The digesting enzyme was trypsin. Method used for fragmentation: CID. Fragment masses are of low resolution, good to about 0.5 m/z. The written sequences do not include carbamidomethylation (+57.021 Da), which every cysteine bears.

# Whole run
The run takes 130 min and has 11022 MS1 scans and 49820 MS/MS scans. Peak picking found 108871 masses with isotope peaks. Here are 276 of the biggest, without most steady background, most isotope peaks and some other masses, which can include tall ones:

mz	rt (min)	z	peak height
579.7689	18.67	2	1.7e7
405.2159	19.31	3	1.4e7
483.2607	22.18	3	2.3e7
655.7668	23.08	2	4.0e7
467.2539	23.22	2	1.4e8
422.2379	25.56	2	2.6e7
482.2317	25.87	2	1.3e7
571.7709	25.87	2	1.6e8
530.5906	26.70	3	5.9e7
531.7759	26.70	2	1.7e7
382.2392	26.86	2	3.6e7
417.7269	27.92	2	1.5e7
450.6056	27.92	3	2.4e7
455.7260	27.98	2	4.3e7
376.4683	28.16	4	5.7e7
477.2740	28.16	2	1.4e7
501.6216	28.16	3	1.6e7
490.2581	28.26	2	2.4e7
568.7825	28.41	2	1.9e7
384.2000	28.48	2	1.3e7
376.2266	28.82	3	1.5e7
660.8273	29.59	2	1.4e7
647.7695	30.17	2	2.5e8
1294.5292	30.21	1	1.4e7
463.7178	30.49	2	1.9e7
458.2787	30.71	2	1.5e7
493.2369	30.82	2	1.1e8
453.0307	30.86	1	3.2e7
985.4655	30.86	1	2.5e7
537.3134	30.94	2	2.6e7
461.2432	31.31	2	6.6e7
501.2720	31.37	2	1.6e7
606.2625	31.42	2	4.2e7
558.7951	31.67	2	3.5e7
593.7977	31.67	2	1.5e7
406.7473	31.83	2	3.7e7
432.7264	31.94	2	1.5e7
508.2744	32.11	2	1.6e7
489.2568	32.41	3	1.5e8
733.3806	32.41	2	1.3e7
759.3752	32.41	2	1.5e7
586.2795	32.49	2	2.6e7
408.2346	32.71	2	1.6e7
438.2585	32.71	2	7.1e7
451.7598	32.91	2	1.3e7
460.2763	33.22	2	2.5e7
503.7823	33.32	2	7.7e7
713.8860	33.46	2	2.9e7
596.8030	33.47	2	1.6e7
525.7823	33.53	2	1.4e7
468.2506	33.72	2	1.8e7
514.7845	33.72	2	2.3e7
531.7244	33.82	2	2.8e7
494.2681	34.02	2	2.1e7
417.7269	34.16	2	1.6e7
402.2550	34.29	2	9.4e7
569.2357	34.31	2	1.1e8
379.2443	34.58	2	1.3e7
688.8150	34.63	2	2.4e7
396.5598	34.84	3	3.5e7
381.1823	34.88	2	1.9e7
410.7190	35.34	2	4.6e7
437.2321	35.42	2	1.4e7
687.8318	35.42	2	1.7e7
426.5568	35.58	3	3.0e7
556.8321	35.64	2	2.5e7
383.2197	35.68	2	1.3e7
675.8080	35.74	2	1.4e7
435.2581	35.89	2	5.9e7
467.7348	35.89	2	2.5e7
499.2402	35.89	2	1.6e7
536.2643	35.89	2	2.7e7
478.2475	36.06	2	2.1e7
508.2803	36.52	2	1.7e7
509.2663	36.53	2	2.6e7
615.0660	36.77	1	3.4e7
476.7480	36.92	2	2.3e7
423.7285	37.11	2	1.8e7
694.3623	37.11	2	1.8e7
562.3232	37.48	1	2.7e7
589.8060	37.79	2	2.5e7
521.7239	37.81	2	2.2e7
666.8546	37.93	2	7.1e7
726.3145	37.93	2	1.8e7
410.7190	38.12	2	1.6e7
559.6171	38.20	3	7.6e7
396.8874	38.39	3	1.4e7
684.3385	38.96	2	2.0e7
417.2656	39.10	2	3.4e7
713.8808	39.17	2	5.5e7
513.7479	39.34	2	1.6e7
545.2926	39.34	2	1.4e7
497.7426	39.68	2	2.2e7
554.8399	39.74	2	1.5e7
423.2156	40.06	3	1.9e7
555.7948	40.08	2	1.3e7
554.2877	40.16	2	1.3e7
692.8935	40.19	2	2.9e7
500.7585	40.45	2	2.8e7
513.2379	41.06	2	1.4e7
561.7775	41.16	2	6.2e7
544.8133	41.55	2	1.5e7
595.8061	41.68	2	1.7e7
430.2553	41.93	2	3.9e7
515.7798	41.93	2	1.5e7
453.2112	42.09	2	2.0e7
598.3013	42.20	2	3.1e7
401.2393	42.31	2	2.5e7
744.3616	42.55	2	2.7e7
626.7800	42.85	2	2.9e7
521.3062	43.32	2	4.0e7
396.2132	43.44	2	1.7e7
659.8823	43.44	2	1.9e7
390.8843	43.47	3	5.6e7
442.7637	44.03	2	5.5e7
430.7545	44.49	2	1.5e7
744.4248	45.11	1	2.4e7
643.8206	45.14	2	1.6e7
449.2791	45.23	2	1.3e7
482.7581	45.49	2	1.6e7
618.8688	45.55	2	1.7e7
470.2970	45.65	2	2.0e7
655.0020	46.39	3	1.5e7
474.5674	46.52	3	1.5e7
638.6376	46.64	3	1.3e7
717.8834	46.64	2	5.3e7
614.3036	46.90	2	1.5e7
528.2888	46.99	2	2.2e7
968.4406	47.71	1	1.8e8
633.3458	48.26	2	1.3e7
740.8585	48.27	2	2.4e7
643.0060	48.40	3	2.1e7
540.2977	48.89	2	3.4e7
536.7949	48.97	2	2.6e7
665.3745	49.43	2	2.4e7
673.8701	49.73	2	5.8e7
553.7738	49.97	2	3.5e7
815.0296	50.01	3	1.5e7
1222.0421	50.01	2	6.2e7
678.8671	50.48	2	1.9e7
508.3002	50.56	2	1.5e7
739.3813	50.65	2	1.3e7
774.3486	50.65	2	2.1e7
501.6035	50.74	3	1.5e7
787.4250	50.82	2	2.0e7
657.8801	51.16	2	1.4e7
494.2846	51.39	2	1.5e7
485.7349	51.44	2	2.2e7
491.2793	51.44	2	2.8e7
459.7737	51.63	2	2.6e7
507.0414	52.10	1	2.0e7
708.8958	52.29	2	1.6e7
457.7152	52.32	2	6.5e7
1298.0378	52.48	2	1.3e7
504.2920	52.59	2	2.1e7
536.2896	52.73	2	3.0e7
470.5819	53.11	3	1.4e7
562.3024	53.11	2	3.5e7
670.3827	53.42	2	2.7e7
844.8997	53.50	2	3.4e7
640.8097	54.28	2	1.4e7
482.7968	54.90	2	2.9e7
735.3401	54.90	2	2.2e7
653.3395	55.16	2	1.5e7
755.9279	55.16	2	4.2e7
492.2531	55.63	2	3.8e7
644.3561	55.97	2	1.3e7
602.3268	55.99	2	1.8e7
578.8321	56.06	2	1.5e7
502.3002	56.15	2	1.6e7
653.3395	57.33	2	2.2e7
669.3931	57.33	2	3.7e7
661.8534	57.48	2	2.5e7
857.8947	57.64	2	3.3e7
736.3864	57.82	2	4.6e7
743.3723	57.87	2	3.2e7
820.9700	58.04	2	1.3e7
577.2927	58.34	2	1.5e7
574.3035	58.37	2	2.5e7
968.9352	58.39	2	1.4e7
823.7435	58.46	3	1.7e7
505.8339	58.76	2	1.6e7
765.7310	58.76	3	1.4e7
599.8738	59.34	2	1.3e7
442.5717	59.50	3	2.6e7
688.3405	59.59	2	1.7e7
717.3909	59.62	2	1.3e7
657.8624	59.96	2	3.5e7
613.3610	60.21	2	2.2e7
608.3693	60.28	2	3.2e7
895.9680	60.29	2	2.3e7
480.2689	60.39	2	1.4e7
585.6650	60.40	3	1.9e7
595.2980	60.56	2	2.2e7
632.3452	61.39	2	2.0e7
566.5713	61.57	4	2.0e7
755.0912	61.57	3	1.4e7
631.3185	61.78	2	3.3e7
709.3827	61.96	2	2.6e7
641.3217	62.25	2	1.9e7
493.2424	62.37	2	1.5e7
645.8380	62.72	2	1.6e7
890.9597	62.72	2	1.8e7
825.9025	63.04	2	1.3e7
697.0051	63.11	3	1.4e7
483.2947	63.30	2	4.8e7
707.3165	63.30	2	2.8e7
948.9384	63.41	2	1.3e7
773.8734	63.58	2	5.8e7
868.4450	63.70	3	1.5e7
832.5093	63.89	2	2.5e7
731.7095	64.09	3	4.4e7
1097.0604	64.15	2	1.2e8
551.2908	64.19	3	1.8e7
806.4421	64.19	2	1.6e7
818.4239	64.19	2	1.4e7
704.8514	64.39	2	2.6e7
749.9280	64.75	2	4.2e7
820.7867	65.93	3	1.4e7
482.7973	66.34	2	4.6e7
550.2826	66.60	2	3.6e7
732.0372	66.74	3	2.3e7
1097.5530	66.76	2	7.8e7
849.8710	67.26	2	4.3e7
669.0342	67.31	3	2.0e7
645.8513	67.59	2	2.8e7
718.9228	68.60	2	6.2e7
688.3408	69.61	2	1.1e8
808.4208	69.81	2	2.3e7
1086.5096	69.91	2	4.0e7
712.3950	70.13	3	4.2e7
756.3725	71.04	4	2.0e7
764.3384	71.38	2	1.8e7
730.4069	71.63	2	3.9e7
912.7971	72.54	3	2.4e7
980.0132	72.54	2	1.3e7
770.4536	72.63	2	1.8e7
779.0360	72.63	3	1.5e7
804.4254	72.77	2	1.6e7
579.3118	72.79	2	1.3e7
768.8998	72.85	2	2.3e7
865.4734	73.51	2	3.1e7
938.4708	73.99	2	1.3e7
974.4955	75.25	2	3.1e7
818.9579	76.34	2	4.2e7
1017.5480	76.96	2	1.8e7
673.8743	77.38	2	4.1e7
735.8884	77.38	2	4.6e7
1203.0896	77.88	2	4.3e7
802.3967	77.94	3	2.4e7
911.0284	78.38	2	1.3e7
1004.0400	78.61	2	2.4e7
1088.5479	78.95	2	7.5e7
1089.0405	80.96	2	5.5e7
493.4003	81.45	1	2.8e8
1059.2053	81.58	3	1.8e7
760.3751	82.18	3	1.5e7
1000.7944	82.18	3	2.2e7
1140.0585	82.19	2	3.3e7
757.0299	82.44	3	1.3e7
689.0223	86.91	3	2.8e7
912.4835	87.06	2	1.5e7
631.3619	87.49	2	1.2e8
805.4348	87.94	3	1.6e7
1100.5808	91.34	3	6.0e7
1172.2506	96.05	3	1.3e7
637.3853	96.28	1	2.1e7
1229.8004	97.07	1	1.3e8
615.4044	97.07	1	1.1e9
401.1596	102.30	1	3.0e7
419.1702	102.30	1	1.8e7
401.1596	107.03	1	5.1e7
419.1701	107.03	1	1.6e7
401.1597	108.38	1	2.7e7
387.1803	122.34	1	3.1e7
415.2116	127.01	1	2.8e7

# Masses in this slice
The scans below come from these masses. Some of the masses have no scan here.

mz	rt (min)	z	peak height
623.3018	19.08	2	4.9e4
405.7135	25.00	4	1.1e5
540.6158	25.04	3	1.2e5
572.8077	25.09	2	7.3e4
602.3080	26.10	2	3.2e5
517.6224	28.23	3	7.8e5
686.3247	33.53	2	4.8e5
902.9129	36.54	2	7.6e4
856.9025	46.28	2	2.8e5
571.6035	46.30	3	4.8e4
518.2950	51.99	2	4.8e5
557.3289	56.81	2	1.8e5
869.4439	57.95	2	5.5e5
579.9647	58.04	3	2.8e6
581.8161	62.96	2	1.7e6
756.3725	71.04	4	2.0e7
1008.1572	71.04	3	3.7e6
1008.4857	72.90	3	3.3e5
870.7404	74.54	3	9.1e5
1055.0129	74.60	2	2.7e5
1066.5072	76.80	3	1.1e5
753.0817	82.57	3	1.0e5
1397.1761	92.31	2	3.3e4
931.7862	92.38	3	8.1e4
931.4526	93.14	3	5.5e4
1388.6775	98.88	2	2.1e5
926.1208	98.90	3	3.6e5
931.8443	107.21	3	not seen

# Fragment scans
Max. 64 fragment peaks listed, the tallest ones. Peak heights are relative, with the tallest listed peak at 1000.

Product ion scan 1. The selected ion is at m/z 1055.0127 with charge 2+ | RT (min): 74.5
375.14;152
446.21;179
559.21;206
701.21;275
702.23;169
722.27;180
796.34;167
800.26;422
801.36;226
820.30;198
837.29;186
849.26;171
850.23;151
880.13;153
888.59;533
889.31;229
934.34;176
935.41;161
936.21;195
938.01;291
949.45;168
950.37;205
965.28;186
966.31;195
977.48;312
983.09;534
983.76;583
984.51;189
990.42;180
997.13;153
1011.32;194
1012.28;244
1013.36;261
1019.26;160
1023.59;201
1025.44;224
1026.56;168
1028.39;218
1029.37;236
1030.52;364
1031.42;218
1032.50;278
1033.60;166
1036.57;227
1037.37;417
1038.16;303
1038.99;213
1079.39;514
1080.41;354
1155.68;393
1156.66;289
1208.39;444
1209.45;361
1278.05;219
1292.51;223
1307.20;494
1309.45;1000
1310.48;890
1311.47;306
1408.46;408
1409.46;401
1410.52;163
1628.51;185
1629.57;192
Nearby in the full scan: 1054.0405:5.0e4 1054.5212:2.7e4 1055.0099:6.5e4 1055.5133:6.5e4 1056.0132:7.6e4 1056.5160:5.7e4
Peptide candidates: {"YAVFGYVTENQDYLADLK": "99%"}
Fragment matches: y3 at 375.14 | y4 at 446.21 | y5 at 559.21 | b6 at 701.21 | y6 at 722.27 | b7 at 800.26 | b7 M+1 at 801.36 | y7-NH3 at 820.30 | y7 at 837.29 | y15^2 at 888.59 | y16^2 at 938.01 | y8 at 965.28 | b9-H2O at 1012.28 | y9 at 1079.39 | y9 M+1 at 1080.41 | y10 at 1208.39 | y10 M+1 at 1209.45 | y11-NH3 at 1292.51 | y11 at 1309.45 | y11 M+1 at 1310.48 | y12 at 1408.46 | y12 M+1 at 1409.46 | y14 at 1628.51 | y14 M+1 at 1629.57

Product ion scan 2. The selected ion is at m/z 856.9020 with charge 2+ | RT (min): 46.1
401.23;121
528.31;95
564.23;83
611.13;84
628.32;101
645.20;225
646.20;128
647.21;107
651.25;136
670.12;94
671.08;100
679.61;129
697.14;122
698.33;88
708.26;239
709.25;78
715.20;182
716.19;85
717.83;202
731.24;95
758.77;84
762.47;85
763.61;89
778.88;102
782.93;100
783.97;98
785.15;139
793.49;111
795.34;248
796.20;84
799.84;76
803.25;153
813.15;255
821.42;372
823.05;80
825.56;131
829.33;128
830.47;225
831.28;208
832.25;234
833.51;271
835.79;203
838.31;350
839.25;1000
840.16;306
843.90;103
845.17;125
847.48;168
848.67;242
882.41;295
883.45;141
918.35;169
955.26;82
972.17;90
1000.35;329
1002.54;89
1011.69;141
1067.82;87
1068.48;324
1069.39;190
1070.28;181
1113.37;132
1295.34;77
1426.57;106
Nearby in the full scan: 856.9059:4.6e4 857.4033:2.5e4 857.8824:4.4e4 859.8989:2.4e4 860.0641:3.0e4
Peptide candidates: {"DATEEVGESSGSYIIR": "99%"}
Fragment matches: y3 at 401.23 | y4 at 564.23 | b6 at 645.20 | y5 at 651.25 | y6 at 708.26 | y6 M+1 at 709.25 | y7 at 795.34 | y7 M+1 at 796.20 | y15^2 at 799.84 | a8 at 803.25 | y8 at 882.41 | y8 M+1 at 883.45 | b9 at 918.35 | y10 at 1068.48 | y10 M+1 at 1069.39 | b13-NH3 at 1295.34

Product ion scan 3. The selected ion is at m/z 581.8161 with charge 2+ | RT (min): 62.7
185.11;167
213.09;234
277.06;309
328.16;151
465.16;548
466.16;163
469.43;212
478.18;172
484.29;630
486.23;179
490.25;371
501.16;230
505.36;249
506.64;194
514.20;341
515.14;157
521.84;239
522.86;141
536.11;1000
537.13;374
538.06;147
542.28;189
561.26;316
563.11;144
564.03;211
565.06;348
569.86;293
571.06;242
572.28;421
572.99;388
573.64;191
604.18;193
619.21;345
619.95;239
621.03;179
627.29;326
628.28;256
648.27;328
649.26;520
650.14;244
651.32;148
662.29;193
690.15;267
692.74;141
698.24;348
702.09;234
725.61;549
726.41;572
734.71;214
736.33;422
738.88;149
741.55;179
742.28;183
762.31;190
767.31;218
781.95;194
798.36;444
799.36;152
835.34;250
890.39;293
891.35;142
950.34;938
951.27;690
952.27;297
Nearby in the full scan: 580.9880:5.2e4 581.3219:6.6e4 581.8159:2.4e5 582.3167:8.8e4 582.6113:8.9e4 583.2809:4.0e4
Peptide candidates: {"IVDWLAGNFK": "99%"}
Fragment matches: a2 at 185.11 | b2 at 213.09 | b3 at 328.16 | y4 at 465.16 | y4 M+1 at 466.16 | a4 at 486.23 | b4 at 514.20 | b4 M+1 at 515.14 | y5 at 536.11 | y5 M+1 at 537.13 | parent-H2O^2 at 572.99 | b5 at 627.29 | y6 at 649.26 | y6 M+1 at 650.14 | b6 at 698.24 | y7 at 835.34 | y8 at 950.34 | y8 M+1 at 951.27

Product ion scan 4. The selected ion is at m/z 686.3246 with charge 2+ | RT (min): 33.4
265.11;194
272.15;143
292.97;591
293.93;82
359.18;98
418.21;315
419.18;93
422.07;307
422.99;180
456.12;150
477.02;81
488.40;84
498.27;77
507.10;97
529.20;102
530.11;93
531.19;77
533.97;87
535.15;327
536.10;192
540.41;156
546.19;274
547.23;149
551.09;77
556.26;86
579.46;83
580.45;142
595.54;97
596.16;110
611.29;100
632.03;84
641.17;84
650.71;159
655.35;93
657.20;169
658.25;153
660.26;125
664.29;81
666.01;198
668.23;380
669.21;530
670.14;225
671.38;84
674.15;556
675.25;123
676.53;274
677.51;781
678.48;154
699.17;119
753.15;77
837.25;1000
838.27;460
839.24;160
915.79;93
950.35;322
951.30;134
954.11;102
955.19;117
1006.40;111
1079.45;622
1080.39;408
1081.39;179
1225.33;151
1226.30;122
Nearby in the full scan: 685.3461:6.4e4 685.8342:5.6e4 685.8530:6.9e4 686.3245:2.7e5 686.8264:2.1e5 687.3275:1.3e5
Peptide candidates: {"YEELYEQNGVK": "95%"}
Fragment matches: b2 at 292.97 | b3 at 422.07 | a4 at 507.10 | b4 at 535.15 | y9^2 at 540.41 | y6-NH3 at 657.20 | y6 at 674.15 | y6 M+1 at 675.25 | parent-H2O^2 at 677.51 | y7 at 837.25 | y7 M+1 at 838.27 | y8 at 950.35 | y8 M+1 at 951.30 | b7 at 955.19 | y9 at 1079.45 | y9 M+1 at 1080.39 | b10 at 1225.33 | b10 M+1 at 1226.30

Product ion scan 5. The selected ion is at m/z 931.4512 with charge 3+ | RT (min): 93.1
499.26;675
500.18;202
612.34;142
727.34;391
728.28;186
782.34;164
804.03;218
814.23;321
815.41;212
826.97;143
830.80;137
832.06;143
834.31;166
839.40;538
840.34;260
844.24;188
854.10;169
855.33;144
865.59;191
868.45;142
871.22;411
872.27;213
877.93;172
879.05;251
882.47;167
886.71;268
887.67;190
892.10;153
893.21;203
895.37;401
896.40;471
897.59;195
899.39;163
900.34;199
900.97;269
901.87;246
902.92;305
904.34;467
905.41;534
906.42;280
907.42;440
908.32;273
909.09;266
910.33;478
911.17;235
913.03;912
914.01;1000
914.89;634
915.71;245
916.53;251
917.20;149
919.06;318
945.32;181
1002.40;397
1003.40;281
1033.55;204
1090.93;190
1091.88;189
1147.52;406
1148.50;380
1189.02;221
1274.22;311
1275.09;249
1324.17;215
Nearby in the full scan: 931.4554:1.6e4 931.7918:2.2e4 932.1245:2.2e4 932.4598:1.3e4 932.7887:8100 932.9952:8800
Peptide candidates: {"TDSIPVDAETMDM[Oxidation]LAALGMSDLPGVVK": "55%", "TDSIPVDAETM[Oxidation]DMLAALGMSDLPGVVK": "35%"}
Too few site-determining ions to place the modification firmly.
Fragment matches for the leading candidate: y5 at 499.26 | y5 M+1 at 500.18 | y6 at 612.34 | y7 at 727.34 | b15^2 at 804.03 | y8 at 814.23 | y8 M+1 at 815.41 | b16^2 at 839.40 | y17^2 at 882.47 | b17^2 at 896.40 | b9-H2O at 910.33 | b9-H2O M+1 at 911.17 | y9 at 945.32 | y10 at 1002.40 | y10 M+1 at 1003.40 | b21^2 or y21^2 at 1090.93 | b22^2 at 1147.52 | y23^2 at 1189.02 | b25^2 at 1274.22

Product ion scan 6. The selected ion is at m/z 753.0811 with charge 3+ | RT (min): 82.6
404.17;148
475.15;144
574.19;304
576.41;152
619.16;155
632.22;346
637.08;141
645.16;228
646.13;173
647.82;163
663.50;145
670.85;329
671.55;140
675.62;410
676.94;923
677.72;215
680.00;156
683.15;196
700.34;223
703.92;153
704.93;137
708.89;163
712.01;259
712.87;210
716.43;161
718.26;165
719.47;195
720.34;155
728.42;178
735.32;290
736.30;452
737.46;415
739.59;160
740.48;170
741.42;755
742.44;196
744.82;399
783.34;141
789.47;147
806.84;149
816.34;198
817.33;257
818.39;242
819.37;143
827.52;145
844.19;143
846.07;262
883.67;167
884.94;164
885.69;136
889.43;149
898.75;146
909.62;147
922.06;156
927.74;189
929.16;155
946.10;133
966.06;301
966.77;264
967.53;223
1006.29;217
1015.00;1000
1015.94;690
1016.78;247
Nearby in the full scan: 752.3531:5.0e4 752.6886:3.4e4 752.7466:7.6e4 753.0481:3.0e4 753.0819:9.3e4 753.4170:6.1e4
Peptide candidates: unidentified

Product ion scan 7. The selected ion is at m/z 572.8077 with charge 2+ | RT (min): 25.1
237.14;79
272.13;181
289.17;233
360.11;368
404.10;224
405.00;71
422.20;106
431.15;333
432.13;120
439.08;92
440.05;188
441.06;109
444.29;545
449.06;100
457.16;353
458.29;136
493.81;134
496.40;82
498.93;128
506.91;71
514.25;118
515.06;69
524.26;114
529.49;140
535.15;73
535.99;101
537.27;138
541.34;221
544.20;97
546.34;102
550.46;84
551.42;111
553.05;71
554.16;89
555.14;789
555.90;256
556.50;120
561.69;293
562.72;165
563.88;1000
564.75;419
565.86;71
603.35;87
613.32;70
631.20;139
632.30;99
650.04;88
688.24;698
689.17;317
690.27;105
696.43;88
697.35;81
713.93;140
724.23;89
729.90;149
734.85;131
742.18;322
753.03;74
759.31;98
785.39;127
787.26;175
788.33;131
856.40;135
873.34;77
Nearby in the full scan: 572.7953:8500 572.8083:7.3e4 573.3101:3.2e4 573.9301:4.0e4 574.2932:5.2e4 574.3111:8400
Peptide candidates: {"GTAQVGSIAAGGR": "95%"}
Fragment matches: y3 at 289.17 | y4 at 360.11 | y5 at 431.15 | y5 M+1 at 432.13 | b5-H2O at 439.08 | b5-NH3 at 440.05 | b5 at 457.16 | y11^2 at 493.81 | b6 at 514.25 | y12-H2O^2 at 535.15 | y6 at 544.20 | parent-H2O^2 at 563.88 | y7-H2O at 613.32 | y7 at 631.20 | y8 at 688.24 | y8 M+1 at 689.17 | b9 at 785.39 | y9 at 787.26 | b10 at 856.40

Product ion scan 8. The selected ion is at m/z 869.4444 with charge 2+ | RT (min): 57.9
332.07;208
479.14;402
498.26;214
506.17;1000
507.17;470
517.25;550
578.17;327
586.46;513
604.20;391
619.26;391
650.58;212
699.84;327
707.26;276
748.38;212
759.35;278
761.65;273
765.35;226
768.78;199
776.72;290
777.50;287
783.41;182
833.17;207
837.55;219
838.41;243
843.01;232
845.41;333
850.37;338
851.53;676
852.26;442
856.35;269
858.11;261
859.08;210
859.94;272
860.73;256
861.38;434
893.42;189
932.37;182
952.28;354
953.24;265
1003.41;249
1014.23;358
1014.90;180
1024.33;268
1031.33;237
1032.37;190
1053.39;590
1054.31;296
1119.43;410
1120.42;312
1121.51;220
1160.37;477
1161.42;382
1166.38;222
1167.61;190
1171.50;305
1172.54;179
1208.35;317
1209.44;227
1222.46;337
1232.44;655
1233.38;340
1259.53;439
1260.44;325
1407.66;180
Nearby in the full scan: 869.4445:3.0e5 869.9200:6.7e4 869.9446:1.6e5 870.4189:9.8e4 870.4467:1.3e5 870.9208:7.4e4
Peptide candidates: {"SRFDLPESVEVFGQK": "99%"}
Fragment matches: y3 at 332.07 | y4 at 479.14 | b4 at 506.17 | y5 at 578.17 | b5 at 619.26 | y6 at 707.26 | b7 at 845.41 | y8 at 893.42 | b8 at 932.37 | a9 at 1003.41 | b9 at 1031.33 | b9 M+1 at 1032.37 | y10 at 1119.43 | y10 M+1 at 1120.42 | b10 at 1160.37 | b10 M+1 at 1161.42 | y11 at 1232.44 | y11 M+1 at 1233.38 | b11 at 1259.53 | b11 M+1 at 1260.44

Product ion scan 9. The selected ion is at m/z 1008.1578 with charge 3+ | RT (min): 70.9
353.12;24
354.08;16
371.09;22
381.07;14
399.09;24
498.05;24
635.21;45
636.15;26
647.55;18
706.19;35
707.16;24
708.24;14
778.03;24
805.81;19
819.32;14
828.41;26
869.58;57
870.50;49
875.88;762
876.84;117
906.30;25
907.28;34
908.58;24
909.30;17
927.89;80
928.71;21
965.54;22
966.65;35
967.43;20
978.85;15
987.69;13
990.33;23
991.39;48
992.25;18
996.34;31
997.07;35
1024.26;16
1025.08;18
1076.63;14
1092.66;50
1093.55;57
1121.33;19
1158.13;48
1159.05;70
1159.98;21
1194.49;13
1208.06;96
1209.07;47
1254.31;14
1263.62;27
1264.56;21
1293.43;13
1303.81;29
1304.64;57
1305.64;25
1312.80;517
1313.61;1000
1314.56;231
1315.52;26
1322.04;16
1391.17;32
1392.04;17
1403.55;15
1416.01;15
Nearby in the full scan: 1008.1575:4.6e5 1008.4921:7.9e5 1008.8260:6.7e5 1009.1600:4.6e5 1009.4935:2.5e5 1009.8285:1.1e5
Peptide candidates: {"ELGVPIVMHDYLTGGFTANTSLAHYCR": "99%"}
Fragment matches: b4 at 399.09 | y3 at 498.05 | y4 at 635.21 | y5 at 706.19 | y14^2 at 778.03 | y15^2 at 828.41 | y23^3 or y16-H2O^2 at 875.88 | y7 at 906.30 | y17^2 at 966.65 | y19^2 at 1092.66 | b21-H2O^2 at 1093.55 | y20^2 at 1158.13 | b22^2 at 1159.05 | y23^2 at 1312.80

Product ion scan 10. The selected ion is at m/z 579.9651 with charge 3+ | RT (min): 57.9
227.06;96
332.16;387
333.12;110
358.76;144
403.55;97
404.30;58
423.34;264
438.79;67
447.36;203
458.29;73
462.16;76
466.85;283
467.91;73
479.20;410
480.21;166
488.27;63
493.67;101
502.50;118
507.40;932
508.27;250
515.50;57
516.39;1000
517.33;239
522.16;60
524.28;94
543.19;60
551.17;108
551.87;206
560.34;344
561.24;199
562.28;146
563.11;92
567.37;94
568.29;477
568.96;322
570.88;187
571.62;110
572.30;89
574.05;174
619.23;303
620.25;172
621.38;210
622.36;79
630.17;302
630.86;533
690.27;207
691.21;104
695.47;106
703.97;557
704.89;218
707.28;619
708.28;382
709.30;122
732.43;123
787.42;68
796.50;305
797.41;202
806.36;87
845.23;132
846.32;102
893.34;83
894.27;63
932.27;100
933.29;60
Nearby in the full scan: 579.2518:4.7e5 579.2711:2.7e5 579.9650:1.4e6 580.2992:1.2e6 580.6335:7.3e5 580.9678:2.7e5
Same neutral mass as scan 8, in a different charge state and at about the same time. Shared peaks include scan 8's b5, b7, b8, y3, y4, y6 and y8.
Peptide candidates: {"SRFDLPESVEVFGQK": "99%"}
Fragment matches: b2-NH3 at 227.06 | y3 at 332.16 | b6^2 at 358.76 | y7^2 at 403.55 | b7^2 at 423.34 | y8^2 at 447.36 | y4-NH3 at 462.16 | b8^2 at 466.85 | y4 at 479.20 | y4 M+1 at 480.21 | b4-H2O at 488.27 | b9-H2O^2 at 507.40 | b9^2 at 516.39 | y14^3 or y10-H2O^2 at 551.17 | y10^2 at 560.34 | parent-H2O^3 at 574.05 | b5 at 619.23 | b11-H2O^2 at 621.38 | b11^2 at 630.17 | y6-NH3 at 690.27 | y6-NH3 M+1 at 691.21 | b12^2 at 703.97 | y6 at 707.28 | b13^2 at 732.43 | b14-H2O^2 at 787.42 | b14^2 at 796.50 | y7 at 806.36 | b7 at 845.23 | y8 at 893.34 | b8 at 932.27 | b8 M+1 at 933.29

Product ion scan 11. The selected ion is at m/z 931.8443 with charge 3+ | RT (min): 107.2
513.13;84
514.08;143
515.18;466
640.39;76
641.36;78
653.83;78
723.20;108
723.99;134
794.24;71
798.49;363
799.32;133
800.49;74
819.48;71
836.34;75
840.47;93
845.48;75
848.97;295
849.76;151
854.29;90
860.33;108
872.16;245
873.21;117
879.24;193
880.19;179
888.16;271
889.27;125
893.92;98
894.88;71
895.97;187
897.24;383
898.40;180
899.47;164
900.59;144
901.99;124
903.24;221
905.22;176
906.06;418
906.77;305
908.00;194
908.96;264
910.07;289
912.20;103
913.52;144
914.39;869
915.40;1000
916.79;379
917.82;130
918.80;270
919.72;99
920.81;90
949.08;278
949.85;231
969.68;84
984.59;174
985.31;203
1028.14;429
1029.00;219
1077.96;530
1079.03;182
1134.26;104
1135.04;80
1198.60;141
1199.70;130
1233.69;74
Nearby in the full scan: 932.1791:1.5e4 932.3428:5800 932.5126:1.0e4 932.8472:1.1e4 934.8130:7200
Peptide candidates: {"DVIAQIVSASITGDIVLAAAYAHELPR": "90%"}
Fragment matches: b6 at 640.39 | y15^2 at 798.49 | y16^2 or b17^2 at 848.97 | y18^2 at 949.08 | b10 or y19^2 at 984.59 | y20^2 at 1028.14 | y21^2 at 1077.96 | y22^2 at 1134.26 | b12 at 1198.60 | b12 M+1 at 1199.70 | y24^2 at 1233.69

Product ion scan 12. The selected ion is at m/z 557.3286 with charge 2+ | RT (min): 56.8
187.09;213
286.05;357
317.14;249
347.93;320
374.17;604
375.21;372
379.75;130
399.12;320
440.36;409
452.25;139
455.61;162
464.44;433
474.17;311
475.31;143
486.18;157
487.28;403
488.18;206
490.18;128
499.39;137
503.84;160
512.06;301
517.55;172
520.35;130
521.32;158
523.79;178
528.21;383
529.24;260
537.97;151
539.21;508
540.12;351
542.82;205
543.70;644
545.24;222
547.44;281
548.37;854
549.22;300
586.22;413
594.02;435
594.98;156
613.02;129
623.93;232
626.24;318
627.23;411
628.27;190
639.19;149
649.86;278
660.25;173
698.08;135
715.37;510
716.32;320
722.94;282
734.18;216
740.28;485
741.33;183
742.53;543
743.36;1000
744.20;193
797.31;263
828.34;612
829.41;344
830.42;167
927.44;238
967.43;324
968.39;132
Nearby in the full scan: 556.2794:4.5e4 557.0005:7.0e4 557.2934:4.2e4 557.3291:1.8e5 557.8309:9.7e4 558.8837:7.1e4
Peptide candidates: {"GEVLEVIGGLK": "99%"}
Fragment matches: b2 at 187.09 | b3 at 286.05 | y3 at 317.14 | y4 at 374.17 | b4 at 399.12 | y9^2 at 464.44 | y5 at 487.28 | b5 at 528.21 | parent-H2O^2 at 548.37 | y6 at 586.22 | b6 at 627.23 | b6 M+1 at 628.27 | y7 at 715.37 | b7 at 740.28 | b7 M+1 at 741.33 | b8 at 797.31 | y8 at 828.34 | y8 M+1 at 829.41 | y9 at 927.44 | b10 at 967.43 | b10 M+1 at 968.39

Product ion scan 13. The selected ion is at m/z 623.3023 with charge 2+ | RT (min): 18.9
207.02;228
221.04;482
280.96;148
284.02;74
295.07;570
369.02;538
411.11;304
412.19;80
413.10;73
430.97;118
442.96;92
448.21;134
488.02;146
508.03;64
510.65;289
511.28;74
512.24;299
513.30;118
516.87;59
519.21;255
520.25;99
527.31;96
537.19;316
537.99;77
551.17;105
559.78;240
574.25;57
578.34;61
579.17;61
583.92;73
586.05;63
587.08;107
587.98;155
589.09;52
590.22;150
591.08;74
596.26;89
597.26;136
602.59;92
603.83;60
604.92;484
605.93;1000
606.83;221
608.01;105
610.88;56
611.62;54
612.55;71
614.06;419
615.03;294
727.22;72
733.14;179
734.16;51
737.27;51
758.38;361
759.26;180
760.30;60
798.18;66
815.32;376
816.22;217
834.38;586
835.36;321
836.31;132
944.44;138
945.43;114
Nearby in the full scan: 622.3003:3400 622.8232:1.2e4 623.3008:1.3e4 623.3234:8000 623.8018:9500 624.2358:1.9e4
Peptide candidates: {"ATEEGPAAATEAK": "99%"}
Fragment matches: b3-H2O at 284.02 | b4 at 430.97 | y4 at 448.21 | b5 at 488.02 | y5 at 519.21 | y5 M+1 at 520.25 | y11^2 at 537.19 | y12^2 at 587.98 | y6 at 590.22 | y6 M+1 at 591.08 | parent-H2O^2 at 614.06 | b8 at 727.22 | y8 at 758.38 | y8 M+1 at 759.26 | b9 at 798.18 | y9 at 815.32 | y9 M+1 at 816.22 | y10 at 944.44

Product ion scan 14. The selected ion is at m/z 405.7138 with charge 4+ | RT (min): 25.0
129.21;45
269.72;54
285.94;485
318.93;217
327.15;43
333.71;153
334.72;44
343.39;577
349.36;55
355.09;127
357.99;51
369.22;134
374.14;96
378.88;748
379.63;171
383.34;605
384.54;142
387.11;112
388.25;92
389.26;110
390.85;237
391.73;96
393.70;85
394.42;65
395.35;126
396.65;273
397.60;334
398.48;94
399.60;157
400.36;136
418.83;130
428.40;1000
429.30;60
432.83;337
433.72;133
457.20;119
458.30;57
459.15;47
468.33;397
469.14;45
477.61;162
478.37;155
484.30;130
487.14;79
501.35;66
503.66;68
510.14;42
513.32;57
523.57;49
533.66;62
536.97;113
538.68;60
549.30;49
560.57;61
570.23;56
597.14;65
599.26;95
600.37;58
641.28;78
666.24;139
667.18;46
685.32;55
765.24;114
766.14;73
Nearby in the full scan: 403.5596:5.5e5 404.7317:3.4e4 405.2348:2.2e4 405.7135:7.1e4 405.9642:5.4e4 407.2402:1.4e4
Peptide candidates: {"MHGGGPEVVAGKPLDR": "99%"}
Fragment matches: y8^3 at 285.94 | b7^2 at 333.71 | y6^2 at 343.39 | b8-H2O^2 or b12^3 at 374.14 | y7^2 at 378.88 | b8^2 or b4 at 383.34 | y8^2 at 428.40 | b9^2 at 432.83 | b10^2 at 468.33 | b7 at 666.24 | b7 M+1 at 667.18 | y6 at 685.32 | b8 at 765.24 | b8 M+1 at 766.14

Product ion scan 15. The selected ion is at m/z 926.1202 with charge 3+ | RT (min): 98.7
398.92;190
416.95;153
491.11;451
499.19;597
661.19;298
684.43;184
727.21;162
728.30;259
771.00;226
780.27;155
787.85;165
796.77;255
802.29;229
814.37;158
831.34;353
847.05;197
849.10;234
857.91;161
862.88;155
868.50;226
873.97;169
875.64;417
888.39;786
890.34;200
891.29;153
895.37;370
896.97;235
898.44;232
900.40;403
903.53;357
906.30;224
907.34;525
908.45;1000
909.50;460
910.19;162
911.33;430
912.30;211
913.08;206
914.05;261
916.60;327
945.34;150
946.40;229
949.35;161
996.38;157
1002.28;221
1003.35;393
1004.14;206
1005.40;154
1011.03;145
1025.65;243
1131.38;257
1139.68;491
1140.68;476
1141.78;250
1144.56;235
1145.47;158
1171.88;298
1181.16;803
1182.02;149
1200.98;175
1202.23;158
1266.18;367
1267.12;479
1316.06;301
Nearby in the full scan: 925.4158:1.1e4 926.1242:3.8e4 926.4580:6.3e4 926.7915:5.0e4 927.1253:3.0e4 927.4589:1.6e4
Peptide candidates: {"TDSIPVDAETMDMLAALGMSDLPGVVK": "90%"}
Fragment matches: y5 at 499.19 | b7 at 728.30 | y8 at 814.37 | b16^2 at 831.34 | b17^2 at 888.39 | b18-H2O^2 at 907.34 | b18^2 at 916.60 | y9 at 945.34 | b22^2 at 1139.68 | b25^2 at 1266.18 | b26^2 at 1316.06

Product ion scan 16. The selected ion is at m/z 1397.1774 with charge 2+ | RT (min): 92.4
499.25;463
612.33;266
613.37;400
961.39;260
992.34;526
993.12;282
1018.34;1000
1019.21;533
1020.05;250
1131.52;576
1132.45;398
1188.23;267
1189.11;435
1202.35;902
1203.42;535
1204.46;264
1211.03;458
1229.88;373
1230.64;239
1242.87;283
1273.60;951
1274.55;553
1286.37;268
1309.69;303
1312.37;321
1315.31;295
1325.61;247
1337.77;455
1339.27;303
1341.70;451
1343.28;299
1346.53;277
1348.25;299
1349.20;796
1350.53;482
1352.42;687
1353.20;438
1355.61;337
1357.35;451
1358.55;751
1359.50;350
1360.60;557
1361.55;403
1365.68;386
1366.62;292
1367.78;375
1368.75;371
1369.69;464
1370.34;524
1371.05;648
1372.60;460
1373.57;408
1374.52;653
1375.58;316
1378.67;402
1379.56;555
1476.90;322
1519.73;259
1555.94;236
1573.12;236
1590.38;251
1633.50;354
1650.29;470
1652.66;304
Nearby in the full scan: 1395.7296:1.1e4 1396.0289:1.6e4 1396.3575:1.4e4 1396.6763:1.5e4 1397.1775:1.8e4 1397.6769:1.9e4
Peptide candidates: {"TDSIPVDAETMDMLAALGM[Oxidation]SDLPGVVK selected as M+1": "90%"}
Fragment matches: y5 at 499.25 | y6 at 612.33 | b6 at 613.37 | y9 at 961.39 | y10 at 1018.34 | y10 M+1 at 1019.21 | y11 at 1131.52 | y11 M+1 at 1132.45 | y13 at 1273.60 | y13 M+1 at 1274.55 | y26^2 at 1346.53 | b14 at 1519.73

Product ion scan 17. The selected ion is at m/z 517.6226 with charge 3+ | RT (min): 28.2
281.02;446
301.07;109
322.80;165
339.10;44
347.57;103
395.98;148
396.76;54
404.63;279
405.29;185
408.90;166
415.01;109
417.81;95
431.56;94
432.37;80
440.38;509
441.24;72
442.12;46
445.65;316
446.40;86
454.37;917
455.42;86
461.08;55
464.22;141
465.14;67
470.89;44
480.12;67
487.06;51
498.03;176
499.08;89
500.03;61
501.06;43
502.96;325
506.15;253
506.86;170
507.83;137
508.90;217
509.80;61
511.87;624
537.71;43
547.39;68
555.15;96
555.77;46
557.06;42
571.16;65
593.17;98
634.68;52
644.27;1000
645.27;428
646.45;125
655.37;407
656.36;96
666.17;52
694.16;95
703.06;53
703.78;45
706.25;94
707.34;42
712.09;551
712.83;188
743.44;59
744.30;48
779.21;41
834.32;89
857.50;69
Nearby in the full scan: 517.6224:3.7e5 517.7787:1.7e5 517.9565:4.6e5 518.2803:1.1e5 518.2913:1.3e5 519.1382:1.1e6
Peptide candidates: {"KLAEDHNVPLSSIK": "99%"}
Fragment matches: y6^2 at 322.80 | b7^2 at 404.63 | b8^2 at 454.37 | y9^2 at 498.03 | b9^2 at 502.96 | parent-H2O^3 at 511.87 | y5 at 547.39 | y6 at 644.27 | y6 M+1 at 645.27 | y12^2 at 655.37 | b6 or b13-H2O^2 at 694.16 | y13^2 at 712.09 | y7 at 743.44 | y8 at 857.50

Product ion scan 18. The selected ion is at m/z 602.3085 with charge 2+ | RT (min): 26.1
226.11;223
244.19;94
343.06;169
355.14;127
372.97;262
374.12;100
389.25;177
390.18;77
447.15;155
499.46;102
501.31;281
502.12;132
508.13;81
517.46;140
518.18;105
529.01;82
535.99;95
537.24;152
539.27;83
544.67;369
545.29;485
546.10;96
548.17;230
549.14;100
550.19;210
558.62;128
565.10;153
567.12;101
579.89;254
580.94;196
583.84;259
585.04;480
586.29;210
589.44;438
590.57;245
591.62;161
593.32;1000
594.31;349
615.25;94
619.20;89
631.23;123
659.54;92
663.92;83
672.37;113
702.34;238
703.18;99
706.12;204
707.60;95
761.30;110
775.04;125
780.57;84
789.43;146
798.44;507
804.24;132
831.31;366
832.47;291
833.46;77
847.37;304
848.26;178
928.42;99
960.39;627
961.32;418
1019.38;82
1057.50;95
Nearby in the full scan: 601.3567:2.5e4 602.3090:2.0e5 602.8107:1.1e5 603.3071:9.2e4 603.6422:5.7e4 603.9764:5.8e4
Peptide candidates: {"DKEEIAEIEK": "99%"}
Fragment matches: b2-H2O at 226.11 | b2 at 244.19 | b3-H2O at 355.14 | b3 at 372.97 | y3 at 389.25 | y4 at 518.18 | y9^2 at 545.29 | y5 at 589.44 | parent-H2O^2 at 593.32 | b5 at 615.25 | y6 at 702.34 | y6 M+1 at 703.18 | y7 at 831.31 | b8 at 928.42 | y8 at 960.39 | y8 M+1 at 961.32 | b9 at 1057.50

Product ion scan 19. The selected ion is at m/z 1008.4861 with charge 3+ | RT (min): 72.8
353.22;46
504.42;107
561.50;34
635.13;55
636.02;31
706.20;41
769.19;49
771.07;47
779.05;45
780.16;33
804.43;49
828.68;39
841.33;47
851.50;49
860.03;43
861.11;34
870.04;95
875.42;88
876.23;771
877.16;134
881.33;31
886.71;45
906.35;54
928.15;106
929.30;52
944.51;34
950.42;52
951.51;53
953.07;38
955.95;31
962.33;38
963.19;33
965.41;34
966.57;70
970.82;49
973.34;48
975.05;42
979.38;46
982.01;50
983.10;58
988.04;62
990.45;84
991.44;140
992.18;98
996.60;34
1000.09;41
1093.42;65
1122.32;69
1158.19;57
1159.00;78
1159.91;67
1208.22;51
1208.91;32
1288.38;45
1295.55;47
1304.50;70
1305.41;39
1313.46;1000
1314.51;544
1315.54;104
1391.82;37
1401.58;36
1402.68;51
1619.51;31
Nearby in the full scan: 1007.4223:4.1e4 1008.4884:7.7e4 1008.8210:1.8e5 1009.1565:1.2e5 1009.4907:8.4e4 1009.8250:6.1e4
Compared with scan 9, this peptide measures about 0.98 Da heavier. Shared peaks include that scan's y4, y5, y7 and y15^2.
Peptide candidates: {"ELGVPIVMHDYLTGGFTAN[Deamidated]TSLAHYCR": "80%", "none of these": "20%"}
Fragment matches: y8^2 at 504.42 | y4 at 635.13 | y4 M+1 at 636.02 | y5 at 706.20 | y15^2 at 828.68 | y23-H2O^3 or y23-NH3^3 at 870.04 | y23^3 or y16-H2O^2 at 876.23 | y7 at 906.35 | y25^3 at 928.15 | b18^2 at 951.51 | y8-NH3 at 990.45 | y9 at 1122.32 | y21^2 at 1208.22 | y23^2 at 1313.46

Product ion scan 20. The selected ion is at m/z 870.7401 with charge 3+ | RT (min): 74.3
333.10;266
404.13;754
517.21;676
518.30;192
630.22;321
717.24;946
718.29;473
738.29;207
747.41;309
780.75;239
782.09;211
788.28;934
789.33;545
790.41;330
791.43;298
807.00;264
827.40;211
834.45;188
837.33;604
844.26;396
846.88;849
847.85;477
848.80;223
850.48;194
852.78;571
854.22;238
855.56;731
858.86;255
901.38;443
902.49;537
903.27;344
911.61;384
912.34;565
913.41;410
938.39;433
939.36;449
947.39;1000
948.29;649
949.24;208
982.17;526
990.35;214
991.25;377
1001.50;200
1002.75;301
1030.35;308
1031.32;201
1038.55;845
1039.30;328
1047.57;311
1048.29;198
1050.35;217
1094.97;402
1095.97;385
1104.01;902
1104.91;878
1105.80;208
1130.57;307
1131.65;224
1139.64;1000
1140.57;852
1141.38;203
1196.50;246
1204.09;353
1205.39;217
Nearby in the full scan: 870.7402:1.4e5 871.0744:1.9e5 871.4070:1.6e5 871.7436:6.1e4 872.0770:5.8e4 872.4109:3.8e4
Peptide candidates: {"DTLMMGADHYQTESEIASLLAEGK": "99%"}
Fragment matches: y3 at 333.10 | y4 at 404.13 | y5 at 517.21 | y5 M+1 at 518.30 | y6 at 630.22 | y7 at 717.24 | y7 M+1 at 718.29 | y14^2 or b13-H2O^2 at 738.29 | b13^2 at 747.41 | y8 at 788.28 | y8 M+1 at 789.33 | b15^2 at 855.56 | y9 at 901.38 | b16^2 at 912.34 | b17^2 at 947.39 | b18^2 at 991.25 | y10 at 1030.35 | y10 M+1 at 1031.32 | b19^2 at 1047.57 | b20^2 at 1104.01 | b21^2 at 1139.64 | b22^2 at 1204.09

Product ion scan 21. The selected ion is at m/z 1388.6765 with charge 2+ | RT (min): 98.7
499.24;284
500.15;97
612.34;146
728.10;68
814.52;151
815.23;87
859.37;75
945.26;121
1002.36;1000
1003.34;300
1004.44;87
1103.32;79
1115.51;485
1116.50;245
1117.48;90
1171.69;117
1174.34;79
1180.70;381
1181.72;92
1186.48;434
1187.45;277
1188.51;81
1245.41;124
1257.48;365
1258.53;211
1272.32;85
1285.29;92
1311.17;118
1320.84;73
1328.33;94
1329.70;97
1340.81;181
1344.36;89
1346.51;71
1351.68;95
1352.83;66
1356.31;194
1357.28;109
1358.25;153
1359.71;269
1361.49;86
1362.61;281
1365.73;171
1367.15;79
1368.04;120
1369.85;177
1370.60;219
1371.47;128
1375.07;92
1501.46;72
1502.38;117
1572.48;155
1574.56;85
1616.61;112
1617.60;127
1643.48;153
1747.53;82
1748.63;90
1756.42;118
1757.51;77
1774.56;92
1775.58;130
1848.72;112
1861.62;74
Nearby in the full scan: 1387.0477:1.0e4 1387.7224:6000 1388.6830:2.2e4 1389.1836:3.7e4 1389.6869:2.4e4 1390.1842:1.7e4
Same neutral mass as scan 15, in a different charge state and at about the same time. The peaks in common include scan 15's b7, y5 and y9.
Peptide candidates: {"TDSIPVDAETMDMLAALGMSDLPGVVK": "99%"}
Fragment matches: y5 at 499.24 | y5 M+1 at 500.15 | y6 at 612.34 | b7 at 728.10 | y9 at 945.26 | y10 at 1002.36 | y10 M+1 at 1003.34 | y11 at 1115.51 | y11 M+1 at 1116.50 | y23^2 at 1180.70 | y12 at 1186.48 | y12 M+1 at 1187.45 | y13 at 1257.48 | y13 M+1 at 1258.53 | y14 at 1370.60 | y14 M+1 at 1371.47 | b14-H2O at 1501.46 | b15-H2O at 1572.48 | y16 at 1616.61 | y16 M+1 at 1617.60 | b17 at 1774.56 | y18 at 1848.72

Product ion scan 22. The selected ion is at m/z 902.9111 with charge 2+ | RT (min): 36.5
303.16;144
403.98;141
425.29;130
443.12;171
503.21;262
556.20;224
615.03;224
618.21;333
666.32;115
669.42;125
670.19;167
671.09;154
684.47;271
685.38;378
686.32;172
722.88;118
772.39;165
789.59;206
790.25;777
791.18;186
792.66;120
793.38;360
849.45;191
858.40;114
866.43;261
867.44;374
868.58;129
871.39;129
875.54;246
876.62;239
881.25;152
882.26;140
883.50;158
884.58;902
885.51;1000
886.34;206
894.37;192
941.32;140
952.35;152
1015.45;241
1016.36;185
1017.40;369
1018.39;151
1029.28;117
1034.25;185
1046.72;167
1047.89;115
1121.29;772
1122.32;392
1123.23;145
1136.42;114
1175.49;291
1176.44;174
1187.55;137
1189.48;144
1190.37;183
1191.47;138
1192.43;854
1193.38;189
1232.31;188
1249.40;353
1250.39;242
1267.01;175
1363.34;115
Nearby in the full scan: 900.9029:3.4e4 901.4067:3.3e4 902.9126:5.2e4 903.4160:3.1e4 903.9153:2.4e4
Peptide candidates: {"LLSEIQSEDGDDAEQR": "99%"}
Fragment matches: y2 at 303.16 | b4 at 443.12 | y4 at 503.21 | b5 at 556.20 | y5 at 618.21 | b6-H2O at 666.32 | y7 at 790.25 | y7 M+1 at 791.18 | b9 at 1015.45 | y9 at 1034.25 | y10 at 1121.29 | y10 M+1 at 1122.32 | b11 at 1187.55 | y11 at 1249.40 | y11 M+1 at 1250.39

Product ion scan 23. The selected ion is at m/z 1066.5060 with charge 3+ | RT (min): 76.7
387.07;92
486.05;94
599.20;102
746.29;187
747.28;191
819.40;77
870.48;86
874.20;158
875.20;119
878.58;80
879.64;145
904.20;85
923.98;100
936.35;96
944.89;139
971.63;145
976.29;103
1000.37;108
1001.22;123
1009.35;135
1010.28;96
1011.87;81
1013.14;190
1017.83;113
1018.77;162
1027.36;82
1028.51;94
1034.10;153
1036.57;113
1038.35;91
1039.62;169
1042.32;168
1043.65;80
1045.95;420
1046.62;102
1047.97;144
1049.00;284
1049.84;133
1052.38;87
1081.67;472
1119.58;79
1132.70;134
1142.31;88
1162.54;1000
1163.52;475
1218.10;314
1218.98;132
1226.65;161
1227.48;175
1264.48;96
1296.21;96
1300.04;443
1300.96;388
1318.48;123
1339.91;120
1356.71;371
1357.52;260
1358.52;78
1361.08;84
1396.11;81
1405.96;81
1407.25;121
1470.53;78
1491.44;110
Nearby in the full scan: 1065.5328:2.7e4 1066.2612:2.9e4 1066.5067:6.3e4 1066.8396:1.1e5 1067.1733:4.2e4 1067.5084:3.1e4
Peptide candidates: {"CPEVLFQPSFIGMEAPGIHETTYN[Deamidated]SIMK": "75%", "none of these": "25%"}
Fragment matches: b3 at 387.07 | b4 at 486.05 | b5 at 599.20 | b6 at 746.29 | b7 at 874.20 | y21^2 at 1162.54 | y22^2 at 1226.65 | y23^2 at 1300.04 | b11 at 1318.48 | y24^2 at 1356.71 | b24^2 at 1361.08 | y26^2 at 1470.53

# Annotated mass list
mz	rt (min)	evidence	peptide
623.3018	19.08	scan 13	ATEEGPAAATEAK
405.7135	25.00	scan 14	MHGGGPEVVAGKPLDR
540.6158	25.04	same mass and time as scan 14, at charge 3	MHGGGPEVVAGKPLDR
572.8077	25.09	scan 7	GTAQVGSIAAGGR
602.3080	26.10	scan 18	DKEEIAEIEK
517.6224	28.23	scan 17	KLAEDHNVPLSSIK
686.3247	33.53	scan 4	YEELYEQNGVK
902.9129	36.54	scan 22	LLSEIQSEDGDDAEQR
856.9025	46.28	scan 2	DATEEVGESSGSYIIR
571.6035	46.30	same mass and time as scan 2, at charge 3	DATEEVGESSGSYIIR
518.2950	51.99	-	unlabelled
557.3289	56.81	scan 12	GEVLEVIGGLK
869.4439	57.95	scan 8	SRFDLPESVEVFGQK
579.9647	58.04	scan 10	SRFDLPESVEVFGQK
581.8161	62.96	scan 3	IVDWLAGNFK
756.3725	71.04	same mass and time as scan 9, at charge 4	ELGVPIVMHDYLTGGFTANTSLAHYCR
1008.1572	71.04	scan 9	ELGVPIVMHDYLTGGFTANTSLAHYCR
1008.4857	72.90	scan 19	ELGVPIVMHDYLTGGFTAN[Deamidated]TSLAHYCR (uncertain)
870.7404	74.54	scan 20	DTLMMGADHYQTESEIASLLAEGK
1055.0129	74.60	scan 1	YAVFGYVTENQDYLADLK
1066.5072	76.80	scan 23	CPEVLFQPSFIGMEAPGIHETTYN[Deamidated]SIMK (uncertain)
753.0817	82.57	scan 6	unlabelled
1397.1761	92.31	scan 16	TDSIPVDAETMDMLAALGM[Oxidation]SDLPGVVK selected as M+1
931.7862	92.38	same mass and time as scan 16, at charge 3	TDSIPVDAETMDMLAALGM[Oxidation]SDLPGVVK selected as M+1
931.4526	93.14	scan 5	TDSIPVDAETMDM[Oxidation]LAALGMSDLPGVVK (site uncertain)
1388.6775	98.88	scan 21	TDSIPVDAETMDMLAALGMSDLPGVVK
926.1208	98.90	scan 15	TDSIPVDAETMDMLAALGMSDLPGVVK
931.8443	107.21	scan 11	DVIAQIVSASITGDIVLAAAYAHELPR